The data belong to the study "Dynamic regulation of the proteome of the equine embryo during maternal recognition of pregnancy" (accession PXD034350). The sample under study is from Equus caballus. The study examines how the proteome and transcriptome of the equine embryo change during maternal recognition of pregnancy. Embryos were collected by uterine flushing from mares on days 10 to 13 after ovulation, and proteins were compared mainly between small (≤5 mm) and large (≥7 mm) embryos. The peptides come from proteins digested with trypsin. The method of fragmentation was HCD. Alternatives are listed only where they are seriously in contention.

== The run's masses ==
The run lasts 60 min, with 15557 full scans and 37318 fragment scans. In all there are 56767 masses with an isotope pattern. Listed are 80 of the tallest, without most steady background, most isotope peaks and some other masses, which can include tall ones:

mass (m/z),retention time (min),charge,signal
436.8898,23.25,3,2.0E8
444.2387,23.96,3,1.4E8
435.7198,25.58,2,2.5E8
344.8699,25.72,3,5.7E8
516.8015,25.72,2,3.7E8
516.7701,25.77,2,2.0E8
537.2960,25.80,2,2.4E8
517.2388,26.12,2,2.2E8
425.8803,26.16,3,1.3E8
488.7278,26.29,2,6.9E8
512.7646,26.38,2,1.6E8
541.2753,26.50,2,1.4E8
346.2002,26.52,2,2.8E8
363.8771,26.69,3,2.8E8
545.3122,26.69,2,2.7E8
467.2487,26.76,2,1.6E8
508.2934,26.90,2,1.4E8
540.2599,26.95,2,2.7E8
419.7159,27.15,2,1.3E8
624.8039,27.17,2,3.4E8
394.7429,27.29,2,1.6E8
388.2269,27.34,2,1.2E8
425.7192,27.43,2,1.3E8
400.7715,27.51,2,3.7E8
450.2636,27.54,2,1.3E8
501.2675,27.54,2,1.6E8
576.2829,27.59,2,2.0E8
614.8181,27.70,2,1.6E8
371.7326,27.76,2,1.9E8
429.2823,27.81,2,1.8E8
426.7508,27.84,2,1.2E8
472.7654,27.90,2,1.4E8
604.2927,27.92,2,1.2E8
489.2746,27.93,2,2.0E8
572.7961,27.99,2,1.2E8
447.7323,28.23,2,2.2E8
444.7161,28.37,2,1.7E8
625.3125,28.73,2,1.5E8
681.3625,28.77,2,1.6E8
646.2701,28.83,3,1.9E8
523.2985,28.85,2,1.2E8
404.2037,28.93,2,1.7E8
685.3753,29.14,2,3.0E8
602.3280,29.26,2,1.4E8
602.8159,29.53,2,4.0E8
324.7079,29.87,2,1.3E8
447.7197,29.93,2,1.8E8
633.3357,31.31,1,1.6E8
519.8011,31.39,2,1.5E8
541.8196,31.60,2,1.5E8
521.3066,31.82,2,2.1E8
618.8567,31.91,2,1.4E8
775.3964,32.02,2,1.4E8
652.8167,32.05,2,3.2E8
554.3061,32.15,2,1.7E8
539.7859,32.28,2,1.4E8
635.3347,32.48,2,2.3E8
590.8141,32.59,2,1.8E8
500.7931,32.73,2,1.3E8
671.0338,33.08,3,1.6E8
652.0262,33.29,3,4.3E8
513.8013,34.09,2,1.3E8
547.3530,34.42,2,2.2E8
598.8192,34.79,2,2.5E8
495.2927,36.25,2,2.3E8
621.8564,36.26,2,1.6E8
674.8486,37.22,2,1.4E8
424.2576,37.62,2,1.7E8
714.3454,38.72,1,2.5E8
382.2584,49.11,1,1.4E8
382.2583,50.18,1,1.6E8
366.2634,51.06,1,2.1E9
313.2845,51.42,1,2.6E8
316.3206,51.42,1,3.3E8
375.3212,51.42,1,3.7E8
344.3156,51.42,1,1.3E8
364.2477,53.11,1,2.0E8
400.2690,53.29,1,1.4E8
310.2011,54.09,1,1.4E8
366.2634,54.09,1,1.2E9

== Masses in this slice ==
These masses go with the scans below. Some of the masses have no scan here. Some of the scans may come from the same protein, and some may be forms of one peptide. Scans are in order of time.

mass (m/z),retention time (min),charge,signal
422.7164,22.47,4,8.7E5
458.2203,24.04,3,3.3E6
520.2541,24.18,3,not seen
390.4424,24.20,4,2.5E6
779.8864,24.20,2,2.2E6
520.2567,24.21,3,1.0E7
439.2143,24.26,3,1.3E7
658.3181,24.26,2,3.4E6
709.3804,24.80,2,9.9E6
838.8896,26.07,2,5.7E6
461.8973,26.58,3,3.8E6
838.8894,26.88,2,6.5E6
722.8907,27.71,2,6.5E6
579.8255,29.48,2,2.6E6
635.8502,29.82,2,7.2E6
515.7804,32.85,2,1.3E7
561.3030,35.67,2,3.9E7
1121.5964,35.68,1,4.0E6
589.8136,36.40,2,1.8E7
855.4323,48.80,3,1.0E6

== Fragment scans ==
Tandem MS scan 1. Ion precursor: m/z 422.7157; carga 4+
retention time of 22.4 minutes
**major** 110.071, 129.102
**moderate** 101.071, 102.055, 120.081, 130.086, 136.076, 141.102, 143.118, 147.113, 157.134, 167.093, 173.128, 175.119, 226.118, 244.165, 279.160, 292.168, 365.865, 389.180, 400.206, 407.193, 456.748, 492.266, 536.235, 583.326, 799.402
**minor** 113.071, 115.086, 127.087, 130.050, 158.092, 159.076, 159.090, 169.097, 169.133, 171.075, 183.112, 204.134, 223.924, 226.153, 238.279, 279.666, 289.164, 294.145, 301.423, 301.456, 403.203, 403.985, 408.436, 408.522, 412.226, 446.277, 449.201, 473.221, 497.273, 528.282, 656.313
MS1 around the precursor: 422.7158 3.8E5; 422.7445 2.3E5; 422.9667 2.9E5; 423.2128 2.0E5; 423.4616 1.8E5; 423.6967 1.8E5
Labelled peaks:
147.113: y(1)
446.277: y(4)
583.326: y(5)
292.168: y(5)++
799.402: y(7)
400.206: y(7)++
456.748: y(8)++
492.266: y(9)++
407.193: b(3)
536.235: b(4)
129.102: y(1)-H2O
130.086: y(1)-NH3
226.118: b(2)-H2O
389.180: b(3)-H2O
102.055: immonium E
110.071: immonium H
136.076: immonium Y
Peptide: DKYEPAAISEHGNKK with an M+1 precursor, 0.99

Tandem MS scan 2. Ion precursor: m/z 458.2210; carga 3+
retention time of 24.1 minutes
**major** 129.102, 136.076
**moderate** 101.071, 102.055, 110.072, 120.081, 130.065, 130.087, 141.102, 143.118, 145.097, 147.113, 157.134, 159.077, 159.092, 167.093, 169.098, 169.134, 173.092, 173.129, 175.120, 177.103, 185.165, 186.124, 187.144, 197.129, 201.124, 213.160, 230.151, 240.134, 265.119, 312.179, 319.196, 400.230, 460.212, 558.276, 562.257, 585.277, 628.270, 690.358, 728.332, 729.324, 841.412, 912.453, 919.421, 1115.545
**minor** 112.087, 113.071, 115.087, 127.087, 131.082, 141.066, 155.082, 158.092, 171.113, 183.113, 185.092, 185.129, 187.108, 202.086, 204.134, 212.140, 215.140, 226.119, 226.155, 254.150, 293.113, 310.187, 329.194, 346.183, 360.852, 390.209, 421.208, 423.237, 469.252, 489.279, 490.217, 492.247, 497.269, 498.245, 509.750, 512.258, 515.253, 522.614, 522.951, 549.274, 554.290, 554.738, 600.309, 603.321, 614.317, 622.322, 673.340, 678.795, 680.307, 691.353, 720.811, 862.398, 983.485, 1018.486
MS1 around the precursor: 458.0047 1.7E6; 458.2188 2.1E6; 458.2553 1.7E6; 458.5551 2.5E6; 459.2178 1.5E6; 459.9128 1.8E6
Labelled peaks:
147.113: y(1)
131.082: y(2)++
512.258: y(4)
728.332: y(6)
841.412: y(7)
421.208: y(7)++
912.453: y(8)
983.485: y(9)
492.247: y(9)++
360.852: y(10)+++
293.113: b(2)
129.102: y(1)-H2O
130.087: y(1)-NH3
265.119: a(2)
102.055: immonium E
110.072: immonium H
136.076: immonium Y
Peptide: YEPAAISEH(cam)GNK, 0.70

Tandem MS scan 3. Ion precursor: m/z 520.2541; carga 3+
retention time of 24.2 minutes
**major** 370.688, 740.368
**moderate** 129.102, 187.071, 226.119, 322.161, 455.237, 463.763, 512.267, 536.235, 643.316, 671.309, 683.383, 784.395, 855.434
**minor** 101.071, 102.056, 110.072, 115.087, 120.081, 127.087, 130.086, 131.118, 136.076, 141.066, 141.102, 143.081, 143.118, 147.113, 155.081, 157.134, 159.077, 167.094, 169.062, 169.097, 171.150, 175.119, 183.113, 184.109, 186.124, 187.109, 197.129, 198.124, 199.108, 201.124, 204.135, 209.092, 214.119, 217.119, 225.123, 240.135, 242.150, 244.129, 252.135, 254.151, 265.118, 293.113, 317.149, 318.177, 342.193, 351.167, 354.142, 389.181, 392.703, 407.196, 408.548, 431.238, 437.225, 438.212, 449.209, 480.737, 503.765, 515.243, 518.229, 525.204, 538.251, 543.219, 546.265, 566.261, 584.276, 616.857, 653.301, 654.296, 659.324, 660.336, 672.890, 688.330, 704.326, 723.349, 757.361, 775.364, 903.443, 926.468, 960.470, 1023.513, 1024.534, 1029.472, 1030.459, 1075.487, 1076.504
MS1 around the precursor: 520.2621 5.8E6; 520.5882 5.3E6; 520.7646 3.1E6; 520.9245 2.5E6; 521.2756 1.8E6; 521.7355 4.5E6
Labelled peaks:
147.113: y(1)
318.177: y(3)
455.237: y(4)
584.276: y(5)
671.309: y(6)
784.395: y(7)
392.703: y(7)++
855.434: y(8)
926.468: y(9)
1023.513: y(10)
512.267: y(10)++
244.129: b(2)
407.196: b(3)
536.235: b(4)
317.149: b(5)++
704.326: b(6)
775.364: b(7)
129.102: y(1)-H2O
130.086: y(1)-NH3
437.225: y(4)-H2O
438.212: y(4)-NH3
566.261: y(5)-H2O
653.301: y(6)-H2O
226.119: b(2)-H2O
389.181: b(3)-H2O
518.229: b(4)-H2O
757.361: b(7)-H2O
240.135: internal PAA
354.142: internal SEH
102.056: immonium E
110.072: immonium H
136.076: immonium Y
Peptide: DKYEPAAISEHGNK, 0.98

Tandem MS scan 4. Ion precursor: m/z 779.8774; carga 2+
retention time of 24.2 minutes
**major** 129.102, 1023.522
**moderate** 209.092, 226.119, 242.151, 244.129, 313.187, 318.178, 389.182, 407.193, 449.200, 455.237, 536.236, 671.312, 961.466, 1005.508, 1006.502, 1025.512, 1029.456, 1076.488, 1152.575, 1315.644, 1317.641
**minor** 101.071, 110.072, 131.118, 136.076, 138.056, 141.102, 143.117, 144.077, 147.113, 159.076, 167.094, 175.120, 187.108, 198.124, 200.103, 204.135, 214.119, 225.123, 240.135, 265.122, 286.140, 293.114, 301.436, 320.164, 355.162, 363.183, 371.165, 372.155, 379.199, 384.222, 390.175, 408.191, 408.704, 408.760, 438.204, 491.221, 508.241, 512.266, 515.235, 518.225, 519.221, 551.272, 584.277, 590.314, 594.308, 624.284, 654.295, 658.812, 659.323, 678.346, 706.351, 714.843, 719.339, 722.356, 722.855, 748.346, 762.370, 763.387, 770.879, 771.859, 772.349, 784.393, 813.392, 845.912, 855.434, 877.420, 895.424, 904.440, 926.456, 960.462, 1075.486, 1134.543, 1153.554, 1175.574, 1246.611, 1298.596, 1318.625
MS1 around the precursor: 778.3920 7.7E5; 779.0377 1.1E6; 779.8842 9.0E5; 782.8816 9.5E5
Same neutral mass as scan 3, at another charge and at about the same time. Shared peaks include that scan's y(3), y(4), y(5), y(6), y(7), y(8), y(10) and y(10)++.
Labelled peaks:
147.113: y(1)
318.178: y(3)
455.237: y(4)
584.277: y(5)
671.312: y(6)
784.393: y(7)
855.434: y(8)
1023.522: y(10)
512.266: y(10)++
1152.575: y(11)
1315.644: y(12)
722.356: y(13)++
244.129: b(2)
407.193: b(3)
536.236: b(4)
1298.596: b(12)
129.102: y(1)-H2O
438.204: y(4)-NH3
1005.508: y(10)-H2O
1006.502: y(10)-NH3
1134.543: y(11)-H2O
226.119: b(2)-H2O
389.182: b(3)-H2O
518.225: b(4)-H2O
379.199: a(3)
508.241: a(4)
770.879: p-H2O++
240.135: internal PAA
293.114: internal YE
110.072: immonium H
136.076: immonium Y
722.855: y(13)++ M+1
Peptide: DKYEPAAISEHGNK, 0.99

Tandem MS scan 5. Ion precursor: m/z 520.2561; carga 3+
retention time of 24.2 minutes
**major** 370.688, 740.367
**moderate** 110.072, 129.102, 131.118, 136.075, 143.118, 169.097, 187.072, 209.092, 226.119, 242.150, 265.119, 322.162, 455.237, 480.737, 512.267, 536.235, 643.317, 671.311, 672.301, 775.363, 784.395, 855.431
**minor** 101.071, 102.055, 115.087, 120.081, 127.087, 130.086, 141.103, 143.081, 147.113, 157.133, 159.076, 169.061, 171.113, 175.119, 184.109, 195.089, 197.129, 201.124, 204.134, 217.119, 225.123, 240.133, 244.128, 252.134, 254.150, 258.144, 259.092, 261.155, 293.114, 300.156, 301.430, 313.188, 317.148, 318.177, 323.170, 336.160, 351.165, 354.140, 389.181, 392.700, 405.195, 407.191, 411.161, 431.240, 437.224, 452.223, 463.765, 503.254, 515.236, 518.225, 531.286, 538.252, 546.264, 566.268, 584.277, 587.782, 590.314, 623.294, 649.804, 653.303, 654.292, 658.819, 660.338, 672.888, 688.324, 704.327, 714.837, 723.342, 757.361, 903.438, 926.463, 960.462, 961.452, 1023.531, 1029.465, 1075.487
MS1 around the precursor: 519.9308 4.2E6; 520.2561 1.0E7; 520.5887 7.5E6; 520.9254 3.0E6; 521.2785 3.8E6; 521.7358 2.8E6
Same precursor as scan 3 and at about the same time. The peaks in common include that scan's y(5), y(6), y(7), y(7)++, y(8), y(9), y(10) and y(10)++.
Labelled peaks:
147.113: y(1)
261.155: y(2)
318.177: y(3)
455.237: y(4)
584.277: y(5)
671.311: y(6)
336.160: y(6)++
784.395: y(7)
392.700: y(7)++
855.431: y(8)
926.463: y(9)
1023.531: y(10)
512.267: y(10)++
244.128: b(2)
407.191: b(3)
536.235: b(4)
317.148: b(5)++
704.327: b(6)
775.363: b(7)
649.804: b(12)++
129.102: y(1)-H2O
130.086: y(1)-NH3
437.224: y(4)-H2O
566.268: y(5)-H2O
653.303: y(6)-H2O
654.292: y(6)-NH3
503.254: y(10)-H2O++
226.119: b(2)-H2O
389.181: b(3)-H2O
518.225: b(4)-H2O
240.133: internal PAA
354.140: internal SEH
411.161: internal SEHG
102.055: immonium E
110.072: immonium H
136.075: immonium Y
Peptide: DKYEPAAISEHGNK, 0.99

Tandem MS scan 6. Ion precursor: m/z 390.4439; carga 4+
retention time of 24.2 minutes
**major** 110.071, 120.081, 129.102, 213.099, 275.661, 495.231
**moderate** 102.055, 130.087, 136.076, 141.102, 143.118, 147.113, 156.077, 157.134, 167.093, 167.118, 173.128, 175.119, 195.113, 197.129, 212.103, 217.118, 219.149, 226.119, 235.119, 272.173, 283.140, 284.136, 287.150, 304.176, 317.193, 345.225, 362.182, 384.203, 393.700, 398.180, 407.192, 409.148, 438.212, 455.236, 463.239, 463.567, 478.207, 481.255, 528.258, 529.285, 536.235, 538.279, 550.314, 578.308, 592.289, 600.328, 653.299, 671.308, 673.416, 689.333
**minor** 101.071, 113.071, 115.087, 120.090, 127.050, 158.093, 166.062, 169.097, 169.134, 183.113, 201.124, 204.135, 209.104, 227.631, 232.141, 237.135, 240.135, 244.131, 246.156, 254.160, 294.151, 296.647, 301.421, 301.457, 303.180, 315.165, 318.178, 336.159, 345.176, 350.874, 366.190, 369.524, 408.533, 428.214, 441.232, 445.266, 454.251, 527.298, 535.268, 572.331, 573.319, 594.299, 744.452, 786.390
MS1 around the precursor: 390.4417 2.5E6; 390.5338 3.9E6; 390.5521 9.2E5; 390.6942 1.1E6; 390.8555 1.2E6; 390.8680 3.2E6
The same neutral mass as scan 5, at another charge and at about the same time. Shared peaks include that scan's b(2), b(3), b(4), y(1), y(3), y(4), y(6) and y(6)++.
Labelled peaks:
147.113: y(1)
318.178: y(3)
455.236: y(4)
671.308: y(6)
336.159: y(6)++
244.131: b(2)
407.192: b(3)
536.235: b(4)
129.102: y(1)-H2O
130.087: y(1)-NH3
438.212: y(4)-NH3
653.299: y(6)-H2O
226.119: b(2)-H2O
102.055: immonium E
110.071: immonium H
136.076: immonium Y
Peptide: DKYEPAAISEHGNK, 0.99

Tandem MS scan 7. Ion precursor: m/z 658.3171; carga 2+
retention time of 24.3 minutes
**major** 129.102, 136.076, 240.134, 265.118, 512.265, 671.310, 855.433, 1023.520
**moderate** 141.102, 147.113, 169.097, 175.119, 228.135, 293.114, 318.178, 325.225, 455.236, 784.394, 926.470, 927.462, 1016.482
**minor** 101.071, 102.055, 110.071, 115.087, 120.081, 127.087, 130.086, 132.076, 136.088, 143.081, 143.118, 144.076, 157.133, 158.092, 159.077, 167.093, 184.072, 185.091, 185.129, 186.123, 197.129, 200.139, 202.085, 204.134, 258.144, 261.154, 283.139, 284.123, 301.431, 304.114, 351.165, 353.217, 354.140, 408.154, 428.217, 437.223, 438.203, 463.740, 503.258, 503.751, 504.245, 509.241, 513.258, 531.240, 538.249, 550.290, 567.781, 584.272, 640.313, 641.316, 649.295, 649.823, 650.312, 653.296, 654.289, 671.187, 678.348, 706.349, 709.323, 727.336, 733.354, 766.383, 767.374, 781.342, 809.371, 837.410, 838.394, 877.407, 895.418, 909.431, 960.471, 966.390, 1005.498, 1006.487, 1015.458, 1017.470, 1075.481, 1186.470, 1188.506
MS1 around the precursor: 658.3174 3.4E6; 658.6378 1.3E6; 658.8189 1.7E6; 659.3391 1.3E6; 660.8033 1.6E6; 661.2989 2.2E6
Compared with scan 4, this peptide measures about 243.12 Da lighter. Recurring here: scan 4's y(3), y(4), y(5), y(6), y(7), y(8), y(10) and y(10)++. Moved by the same mass: that scan's b(4) to 293.114 (b(2) here).
Labelled peaks:
147.113: y(1)
261.154: y(2)
318.178: y(3)
455.236: y(4)
584.272: y(5)
671.310: y(6)
784.394: y(7)
855.433: y(8)
428.217: y(8)++
926.470: y(9)
463.740: y(9)++
1023.520: y(10)
512.265: y(10)++
293.114: b(2)
129.102: y(1)-H2O
130.086: y(1)-NH3
437.223: y(4)-H2O
653.296: y(6)-H2O
654.289: y(6)-NH3
766.383: y(7)-H2O
767.374: y(7)-NH3
1006.487: y(10)-NH3
503.258: y(10)-H2O++
503.751: y(10)-NH3++
567.781: y(11)-H2O++
265.118: a(2)
115.087: internal AA-CO
141.102: internal PA-CO
143.081: internal AA
157.133: internal AI-CO
169.097: internal PA
185.129: internal AI
240.134: internal PAA
353.217: internal PAAI
354.140: internal SEH
102.055: immonium E
110.071: immonium H
136.076: immonium Y
Peptide: YEPAAISEHGNK, 0.99

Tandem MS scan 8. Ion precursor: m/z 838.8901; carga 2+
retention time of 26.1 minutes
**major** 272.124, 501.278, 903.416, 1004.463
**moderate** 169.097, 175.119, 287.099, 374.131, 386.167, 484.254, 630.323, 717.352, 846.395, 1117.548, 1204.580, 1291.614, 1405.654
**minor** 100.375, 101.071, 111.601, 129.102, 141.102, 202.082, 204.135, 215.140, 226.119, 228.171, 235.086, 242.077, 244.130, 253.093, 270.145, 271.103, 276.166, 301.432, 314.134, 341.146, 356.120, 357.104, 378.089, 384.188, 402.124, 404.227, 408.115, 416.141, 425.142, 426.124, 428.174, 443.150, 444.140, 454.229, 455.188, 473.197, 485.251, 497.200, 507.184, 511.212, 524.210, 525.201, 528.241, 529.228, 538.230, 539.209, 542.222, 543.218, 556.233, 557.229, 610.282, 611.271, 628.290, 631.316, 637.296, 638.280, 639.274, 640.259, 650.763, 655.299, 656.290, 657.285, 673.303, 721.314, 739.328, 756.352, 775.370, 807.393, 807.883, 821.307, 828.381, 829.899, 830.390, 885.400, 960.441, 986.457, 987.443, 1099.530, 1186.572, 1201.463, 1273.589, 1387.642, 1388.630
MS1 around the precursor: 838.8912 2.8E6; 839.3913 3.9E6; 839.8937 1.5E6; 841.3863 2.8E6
Labelled peaks:
175.119: y(1)
276.166: y(2)
404.227: y(3)
501.278: y(4)
630.323: y(5)
717.352: y(6)
846.395: y(7)
903.416: y(8)
1004.463: y(9)
1117.548: y(10)
1204.580: y(11)
1291.614: y(12)
1405.654: y(13)
272.124: b(2)
386.167: b(3)
473.197: b(4)
484.254: y(4)-NH3
828.381: y(7)-H2O
885.400: y(8)-H2O
986.457: y(9)-H2O
987.443: y(9)-NH3
1099.530: y(10)-H2O
1186.572: y(11)-H2O
1387.642: y(13)-H2O
1388.630: y(13)-NH3
455.188: b(4)-H2O
542.222: b(5)-H2O
655.299: b(6)-H2O
656.290: b(6)-NH3
756.352: b(7)-H2O
244.130: a(2)
202.082: internal NS
215.140: internal LT
226.119: internal PQ
287.099: internal D(cam)N
314.134: internal SEP
356.120: internal D(cam)NS-H2O
374.131: internal D(cam)NS
101.071: immonium Q
Peptide: VD(cam)NSSLTGESEPQTR, 0.45; else (cam)-VDNSSLTGESEPQTR, 0.30
The site of the modification is ambiguous.

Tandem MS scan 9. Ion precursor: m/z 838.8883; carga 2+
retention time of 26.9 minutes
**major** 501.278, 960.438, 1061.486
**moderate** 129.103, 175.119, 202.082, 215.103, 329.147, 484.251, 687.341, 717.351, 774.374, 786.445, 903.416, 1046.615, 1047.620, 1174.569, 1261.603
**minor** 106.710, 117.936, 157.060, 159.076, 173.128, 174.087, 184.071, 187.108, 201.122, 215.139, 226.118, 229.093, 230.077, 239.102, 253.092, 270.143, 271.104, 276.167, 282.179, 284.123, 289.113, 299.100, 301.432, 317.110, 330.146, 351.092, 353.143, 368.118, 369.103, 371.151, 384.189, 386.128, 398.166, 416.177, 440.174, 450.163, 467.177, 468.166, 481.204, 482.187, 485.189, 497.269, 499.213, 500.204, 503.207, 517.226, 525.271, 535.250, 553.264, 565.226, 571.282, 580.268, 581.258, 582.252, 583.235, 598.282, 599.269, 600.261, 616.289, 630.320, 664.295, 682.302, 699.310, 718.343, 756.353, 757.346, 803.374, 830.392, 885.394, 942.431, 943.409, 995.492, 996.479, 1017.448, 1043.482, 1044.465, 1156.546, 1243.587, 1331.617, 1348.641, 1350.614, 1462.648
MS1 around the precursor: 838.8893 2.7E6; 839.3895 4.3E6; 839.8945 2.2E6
Labelled peaks:
175.119: y(1)
276.167: y(2)
501.278: y(4)
687.341: y(5)
960.438: y(8)
1061.486: y(9)
1174.569: y(10)
1261.603: y(11)
1348.641: y(12)
215.103: b(2)
329.147: b(3)
416.177: b(4)
503.207: b(5)
616.289: b(6)
717.351: b(7)
774.374: b(8)
903.416: b(9)
484.251: y(4)-NH3
942.431: y(8)-H2O
943.409: y(8)-NH3
1043.482: y(9)-H2O
1044.465: y(9)-NH3
1156.546: y(10)-H2O
1243.587: y(11)-H2O
1331.617: y(12)-NH3
398.166: b(4)-H2O
598.282: b(6)-H2O
599.269: b(6)-NH3
756.353: b(8)-H2O
757.346: b(8)-NH3
885.394: b(9)-H2O
187.108: a(2)
159.076: internal TG
173.128: internal SL-CO
174.087: internal NS-CO
184.071: internal NS-H2O
201.122: internal SL
202.082: internal NS
215.139: internal LT
226.118: internal PQ
230.077: internal DN
271.104: internal NSS-H2O
284.123: internal E(cam)P
289.113: internal NSS
299.100: internal DNS-H2O
317.110: internal DNS
499.213: internal SE(cam)PQ
Peptide: VDNSSLTGESE(cam)PQTR, 0.70

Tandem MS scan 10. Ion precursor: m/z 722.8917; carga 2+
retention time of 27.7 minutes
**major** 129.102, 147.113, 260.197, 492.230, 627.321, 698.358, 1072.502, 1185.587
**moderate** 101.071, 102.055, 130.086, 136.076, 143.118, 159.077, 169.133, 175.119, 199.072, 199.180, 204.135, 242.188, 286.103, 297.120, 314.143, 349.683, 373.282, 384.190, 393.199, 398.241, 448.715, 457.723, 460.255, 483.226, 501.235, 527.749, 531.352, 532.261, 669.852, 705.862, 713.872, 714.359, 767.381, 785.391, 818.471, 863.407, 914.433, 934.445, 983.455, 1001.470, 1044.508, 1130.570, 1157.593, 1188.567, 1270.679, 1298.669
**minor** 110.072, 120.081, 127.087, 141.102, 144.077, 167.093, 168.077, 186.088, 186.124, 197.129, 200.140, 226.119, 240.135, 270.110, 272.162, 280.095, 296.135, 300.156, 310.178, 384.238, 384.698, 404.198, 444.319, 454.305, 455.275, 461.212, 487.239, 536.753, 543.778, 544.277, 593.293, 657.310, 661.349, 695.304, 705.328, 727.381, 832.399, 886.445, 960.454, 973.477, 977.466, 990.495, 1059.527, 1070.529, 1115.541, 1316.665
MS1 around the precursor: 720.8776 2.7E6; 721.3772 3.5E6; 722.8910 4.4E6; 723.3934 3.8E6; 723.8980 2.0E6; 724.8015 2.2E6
Labelled peaks:
147.113: y(1)
260.197: y(2)
373.282: y(3)
444.319: y(4)
531.352: y(5)
818.471: y(8)
384.238: b(3)
455.275: b(4)
627.321: b(6)
698.358: b(7)
349.683: b(7)++
785.391: b(8)
393.199: b(8)++
914.433: b(9)
457.723: b(9)++
1001.470: b(10)
501.235: b(10)++
1072.502: b(11)
536.753: b(11)++
1185.587: b(12)
593.293: b(12)++
1298.669: b(13)
129.102: y(1)-H2O
130.086: y(1)-NH3
242.188: y(2)-H2O
973.477: y(10)-NH3
767.381: b(8)-H2O
384.190: b(8)-H2O++
448.715: b(9)-H2O++
983.455: b(10)-H2O
492.230: b(10)-H2O++
527.749: b(11)-H2O++
886.445: a(9)
1044.508: a(11)
1157.593: a(12)
1270.679: a(13)
159.077: internal AS
272.162: internal SAL
102.055: immonium E
Peptide: (cam)-RAVAGDASESALLK, 0.25; else RAVAGD(cam)ASESALLK, 0.05
The site of the modification is ambiguous.

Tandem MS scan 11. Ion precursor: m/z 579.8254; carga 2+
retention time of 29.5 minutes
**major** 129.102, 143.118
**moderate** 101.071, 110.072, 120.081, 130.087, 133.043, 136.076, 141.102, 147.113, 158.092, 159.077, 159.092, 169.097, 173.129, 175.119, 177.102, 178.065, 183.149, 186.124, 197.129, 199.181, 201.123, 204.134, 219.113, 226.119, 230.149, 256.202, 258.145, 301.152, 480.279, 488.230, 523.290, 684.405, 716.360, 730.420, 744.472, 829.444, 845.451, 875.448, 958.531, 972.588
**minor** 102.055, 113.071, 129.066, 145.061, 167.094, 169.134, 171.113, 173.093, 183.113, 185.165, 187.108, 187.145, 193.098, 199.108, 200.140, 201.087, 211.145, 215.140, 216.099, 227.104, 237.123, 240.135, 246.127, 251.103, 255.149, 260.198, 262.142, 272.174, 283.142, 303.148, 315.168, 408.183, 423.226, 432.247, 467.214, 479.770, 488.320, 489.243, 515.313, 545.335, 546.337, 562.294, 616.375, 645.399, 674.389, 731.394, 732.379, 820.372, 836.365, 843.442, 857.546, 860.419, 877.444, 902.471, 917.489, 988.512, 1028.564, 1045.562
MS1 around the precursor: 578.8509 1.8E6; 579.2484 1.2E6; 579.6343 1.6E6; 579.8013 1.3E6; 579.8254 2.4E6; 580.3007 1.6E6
Labelled peaks:
147.113: y(1)
730.420: y(5)
845.451: y(6)
423.226: y(6)++
958.531: y(7)
479.770: y(7)++
1045.562: y(8)
523.290: y(8)++
201.123: b(2)
129.102: y(1)-H2O
130.087: y(1)-NH3
183.113: b(2)-H2O
173.129: a(2)
101.071: immonium Q
Peptide: LSLDE(cam)LQRK, 0.35

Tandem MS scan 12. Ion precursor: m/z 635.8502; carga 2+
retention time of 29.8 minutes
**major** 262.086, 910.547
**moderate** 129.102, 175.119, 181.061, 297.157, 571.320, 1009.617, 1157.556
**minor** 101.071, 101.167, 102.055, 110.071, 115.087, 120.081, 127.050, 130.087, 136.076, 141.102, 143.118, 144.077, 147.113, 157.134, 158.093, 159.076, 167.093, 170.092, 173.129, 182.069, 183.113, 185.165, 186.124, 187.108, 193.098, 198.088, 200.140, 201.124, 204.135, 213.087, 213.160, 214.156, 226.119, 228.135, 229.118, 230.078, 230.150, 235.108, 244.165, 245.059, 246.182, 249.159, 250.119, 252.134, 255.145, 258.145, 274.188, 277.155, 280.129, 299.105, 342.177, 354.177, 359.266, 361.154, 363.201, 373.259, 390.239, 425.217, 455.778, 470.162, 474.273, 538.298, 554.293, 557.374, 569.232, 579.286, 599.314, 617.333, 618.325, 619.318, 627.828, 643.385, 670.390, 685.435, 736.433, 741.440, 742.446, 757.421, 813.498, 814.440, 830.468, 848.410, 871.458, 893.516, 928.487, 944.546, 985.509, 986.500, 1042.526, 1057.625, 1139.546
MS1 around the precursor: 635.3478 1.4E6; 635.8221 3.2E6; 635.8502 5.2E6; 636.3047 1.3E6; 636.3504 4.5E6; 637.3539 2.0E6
Labelled peaks:
175.119: y(1)
274.188: y(2)
373.259: y(3)
557.374: y(5)
685.435: y(6)
813.498: y(7)
910.547: y(8)
455.778: y(8)++
1009.617: y(9)
262.086: b(2)
361.154: b(3)
158.093: y(1)-NH3
893.516: y(8)-NH3
198.088: b(2)-CH4SO
245.059: b(2)-NH3
297.157: b(3)-CH4SO
354.177: internal PQQ
425.217: internal PQQA
538.298: internal PQQAL
101.071: immonium Q
Peptide: NM(ox)VPQQALVVR, 0.99

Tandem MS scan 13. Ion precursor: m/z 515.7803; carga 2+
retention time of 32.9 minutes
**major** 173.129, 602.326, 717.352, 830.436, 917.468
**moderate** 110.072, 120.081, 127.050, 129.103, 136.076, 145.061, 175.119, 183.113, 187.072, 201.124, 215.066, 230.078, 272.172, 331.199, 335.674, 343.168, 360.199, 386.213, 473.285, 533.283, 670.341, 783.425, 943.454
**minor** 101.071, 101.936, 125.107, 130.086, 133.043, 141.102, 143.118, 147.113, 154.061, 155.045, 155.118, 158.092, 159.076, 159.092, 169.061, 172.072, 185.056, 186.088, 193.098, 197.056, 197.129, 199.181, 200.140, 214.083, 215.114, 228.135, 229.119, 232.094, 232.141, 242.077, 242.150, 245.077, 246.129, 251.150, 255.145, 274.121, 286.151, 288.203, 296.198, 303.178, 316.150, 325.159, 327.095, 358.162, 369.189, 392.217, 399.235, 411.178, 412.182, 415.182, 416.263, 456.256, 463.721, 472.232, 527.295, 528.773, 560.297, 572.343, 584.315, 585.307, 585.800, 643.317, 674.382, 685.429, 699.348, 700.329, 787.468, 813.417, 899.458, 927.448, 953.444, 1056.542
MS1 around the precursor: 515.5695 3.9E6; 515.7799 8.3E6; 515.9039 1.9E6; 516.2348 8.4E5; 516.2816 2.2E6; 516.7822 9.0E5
Labelled peaks:
175.119: y(1)
303.178: y(2)
416.263: y(3)
602.326: y(4)
717.352: y(5)
830.436: y(6)
917.468: y(7)
201.124: b(2)
158.092: y(1)-NH3
286.151: y(2)-NH3
399.235: y(3)-NH3
584.315: y(4)-H2O
699.348: y(5)-H2O
700.329: y(5)-NH3
813.417: y(6)-NH3
899.458: y(7)-H2O
183.113: b(2)-H2O
296.198: b(3)-H2O
173.129: a(2)
229.119: internal LD
242.150: internal LQ
316.150: internal SLD
415.182: internal LDE(cam)
101.071: immonium Q
Peptide: LSLDE(cam)LQR, 0.65

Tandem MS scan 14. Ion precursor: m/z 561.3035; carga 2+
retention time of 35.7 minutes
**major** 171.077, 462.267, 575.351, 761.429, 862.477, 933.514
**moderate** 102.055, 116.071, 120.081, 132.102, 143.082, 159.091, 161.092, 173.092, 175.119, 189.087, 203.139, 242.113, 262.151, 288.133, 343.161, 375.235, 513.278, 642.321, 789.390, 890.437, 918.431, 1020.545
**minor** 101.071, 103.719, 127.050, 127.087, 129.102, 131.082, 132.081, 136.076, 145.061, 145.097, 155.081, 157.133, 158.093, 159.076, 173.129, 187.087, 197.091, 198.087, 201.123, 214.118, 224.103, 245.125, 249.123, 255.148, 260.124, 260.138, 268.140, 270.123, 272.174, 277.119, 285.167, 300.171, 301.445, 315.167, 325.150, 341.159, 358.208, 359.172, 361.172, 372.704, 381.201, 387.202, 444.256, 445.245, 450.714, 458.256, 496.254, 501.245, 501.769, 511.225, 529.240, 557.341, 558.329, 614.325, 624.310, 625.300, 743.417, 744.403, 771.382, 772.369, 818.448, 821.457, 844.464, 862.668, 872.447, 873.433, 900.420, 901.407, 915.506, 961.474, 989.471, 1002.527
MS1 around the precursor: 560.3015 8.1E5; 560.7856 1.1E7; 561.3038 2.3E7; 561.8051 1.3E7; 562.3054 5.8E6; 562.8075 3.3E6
Labelled peaks:
175.119: y(1)
262.151: y(2)
375.235: y(3)
462.267: y(4)
575.351: y(5)
761.429: y(6)
862.477: y(7)
933.514: y(8)
1020.545: y(9)
189.087: b(2)
260.124: b(3)
361.172: b(4)
158.093: y(1)-NH3
245.125: y(2)-NH3
358.208: y(3)-NH3
444.256: y(4)-H2O
445.245: y(4)-NH3
557.341: y(5)-H2O
558.329: y(5)-NH3
743.417: y(6)-H2O
744.403: y(6)-NH3
372.704: y(6)-NH3++
844.464: y(7)-H2O
915.506: y(8)-H2O
458.256: y(8)-H2O++
1002.527: y(9)-H2O
501.769: y(9)-H2O++
171.077: b(2)-H2O
242.113: b(3)-H2O
343.161: b(4)-H2O
529.240: b(5)-H2O
642.321: b(6)-H2O
161.092: a(2)
131.082: internal SA-CO
145.097: internal AT-CO
155.081: internal AT-H2O
159.076: internal SA
173.092: internal AT
173.129: internal LS-CO
201.123: internal LS
260.138: internal TW-CO
270.123: internal TW-H2O
272.174: internal WL-CO
288.133: internal TW
300.171: internal WL
341.159: internal ATW-H2O
359.172: internal ATW
387.202: internal WLS
159.091: immonium W
Peptide: TSATWLSLSR, 0.99

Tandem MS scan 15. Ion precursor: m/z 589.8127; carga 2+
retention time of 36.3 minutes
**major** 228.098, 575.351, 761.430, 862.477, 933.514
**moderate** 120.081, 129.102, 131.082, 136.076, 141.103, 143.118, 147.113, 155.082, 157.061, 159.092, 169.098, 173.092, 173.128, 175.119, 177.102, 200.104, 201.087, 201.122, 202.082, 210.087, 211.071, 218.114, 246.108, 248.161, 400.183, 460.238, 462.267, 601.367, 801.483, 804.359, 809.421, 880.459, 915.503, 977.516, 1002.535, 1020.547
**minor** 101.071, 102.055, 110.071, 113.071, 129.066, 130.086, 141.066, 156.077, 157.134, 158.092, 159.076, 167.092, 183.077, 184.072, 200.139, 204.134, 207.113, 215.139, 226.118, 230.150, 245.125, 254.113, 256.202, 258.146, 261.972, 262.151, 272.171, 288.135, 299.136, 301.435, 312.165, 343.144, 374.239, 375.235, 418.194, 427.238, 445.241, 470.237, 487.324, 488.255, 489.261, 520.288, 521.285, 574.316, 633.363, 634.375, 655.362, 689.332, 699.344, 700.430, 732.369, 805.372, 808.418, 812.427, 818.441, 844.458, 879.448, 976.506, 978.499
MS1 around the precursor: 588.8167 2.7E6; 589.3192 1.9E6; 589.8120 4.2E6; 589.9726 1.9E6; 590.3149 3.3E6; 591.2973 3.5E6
Relative to scan 14, the neutral mass is about 57.02 Da heavier. The peaks in common include that scan's y(2), y(3), y(4), y(5), y(6), y(7), y(8) and y(9). Shifted by that mass: that scan's b(2) to 246.108, b(4) to 418.194.
Labelled peaks:
175.119: y(1)
262.151: y(2)
375.235: y(3)
462.267: y(4)
575.351: y(5)
761.430: y(6)
862.477: y(7)
933.514: y(8)
1020.547: y(9)
159.076: b(1)
246.108: b(2)
418.194: b(4)
158.092: y(1)-NH3
245.125: y(2)-NH3
445.241: y(4)-NH3
915.503: y(8)-H2O
1002.535: y(9)-H2O
228.098: b(2)-H2O
299.136: b(3)-H2O
400.183: b(4)-H2O
699.344: b(6)-H2O
131.082: a(1)
218.114: a(2)
155.082: internal AT-H2O
173.092: internal AT
173.128: internal LS-CO
201.122: internal LS
288.135: internal TW
159.092: immonium W
Peptide: (cam)-TSATWLSLSR, 0.85

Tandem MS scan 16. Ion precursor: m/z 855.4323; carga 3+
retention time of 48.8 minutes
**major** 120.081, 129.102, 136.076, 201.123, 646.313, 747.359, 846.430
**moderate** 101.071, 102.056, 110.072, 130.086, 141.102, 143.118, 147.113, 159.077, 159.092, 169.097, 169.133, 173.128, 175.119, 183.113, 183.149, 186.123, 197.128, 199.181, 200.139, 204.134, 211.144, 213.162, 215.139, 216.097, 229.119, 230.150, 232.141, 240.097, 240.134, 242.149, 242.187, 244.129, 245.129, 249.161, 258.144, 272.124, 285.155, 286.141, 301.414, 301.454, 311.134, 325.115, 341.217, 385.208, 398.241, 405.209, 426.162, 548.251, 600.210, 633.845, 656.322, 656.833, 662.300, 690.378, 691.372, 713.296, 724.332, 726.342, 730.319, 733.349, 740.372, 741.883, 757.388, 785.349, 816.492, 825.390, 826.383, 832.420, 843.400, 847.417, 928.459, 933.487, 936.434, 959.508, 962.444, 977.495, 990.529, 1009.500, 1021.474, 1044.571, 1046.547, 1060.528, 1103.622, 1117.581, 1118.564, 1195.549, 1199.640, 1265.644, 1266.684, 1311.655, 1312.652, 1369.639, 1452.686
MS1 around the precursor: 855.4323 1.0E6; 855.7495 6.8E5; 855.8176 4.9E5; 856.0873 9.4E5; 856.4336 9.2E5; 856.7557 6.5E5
Labelled peaks:
175.119: y(1)
232.141: y(2)
646.313: y(6)
747.359: y(7)
846.430: y(8)
959.508: y(9)
1046.547: y(10)
1117.581: y(11)
286.141: y(5)-H2O++
240.134: internal VTG-H2O
258.144: internal VTG
102.056: immonium E
120.081: immonium F
Peptide: KNAADMVLLDDNFASIVTGVEEGR, 0.90

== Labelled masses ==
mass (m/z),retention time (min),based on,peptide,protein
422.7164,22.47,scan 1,DKYEPAAISEHGNKK with an M+1 precursor,ATP1A1
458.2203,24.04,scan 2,YEPAAISEH(cam)GNK (uncertain),"ATP1A1, if the peptide is right"
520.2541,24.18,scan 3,DKYEPAAISEHGNK,ATP1A1
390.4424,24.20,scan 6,DKYEPAAISEHGNK,ATP1A1
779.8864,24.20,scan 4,DKYEPAAISEHGNK,ATP1A1
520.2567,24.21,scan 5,DKYEPAAISEHGNK,ATP1A1
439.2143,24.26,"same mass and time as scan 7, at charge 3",YEPAAISEHGNK,ATP1A1
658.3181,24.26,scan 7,YEPAAISEHGNK,ATP1A1
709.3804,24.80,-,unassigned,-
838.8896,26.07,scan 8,VD(cam)NSSLTGESEPQTR (only a guess),"ATP1A1, if the peptide is right"
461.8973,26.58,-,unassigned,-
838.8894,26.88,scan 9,VDNSSLTGESE(cam)PQTR (uncertain),"ATP1A1, if the peptide is right"
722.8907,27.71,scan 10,(cam)-RAVAGDASESALLK (only a guess),"ATP1A1, if the peptide is right"
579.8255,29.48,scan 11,LSLDE(cam)LQRK (only a guess),"ATP1A1, if the peptide is right"
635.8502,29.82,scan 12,NM(ox)VPQQALVVR,ATP1A1
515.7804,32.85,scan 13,LSLDE(cam)LQR (uncertain),"ATP1A1, if the peptide is right"
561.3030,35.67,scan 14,TSATWLSLSR,ATP1A1
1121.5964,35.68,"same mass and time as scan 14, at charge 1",TSATWLSLSR,ATP1A1
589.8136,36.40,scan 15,(cam)-TSATWLSLSR,ATP1A1
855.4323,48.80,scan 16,KNAADMVLLDDNFASIVTGVEEGR,a variant or close relative of ATP1A1

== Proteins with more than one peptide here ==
- Scans 1, 3, 4, 5, 6, 7, 12, 14, 15 and 16: 6 peptides of Sodium/potassium-transporting ATPase subunit alpha-1 (ATP1A1, P18907) or of its close relatives. Scans 2, 8, 9, 10, 11 and 13 may belong here too.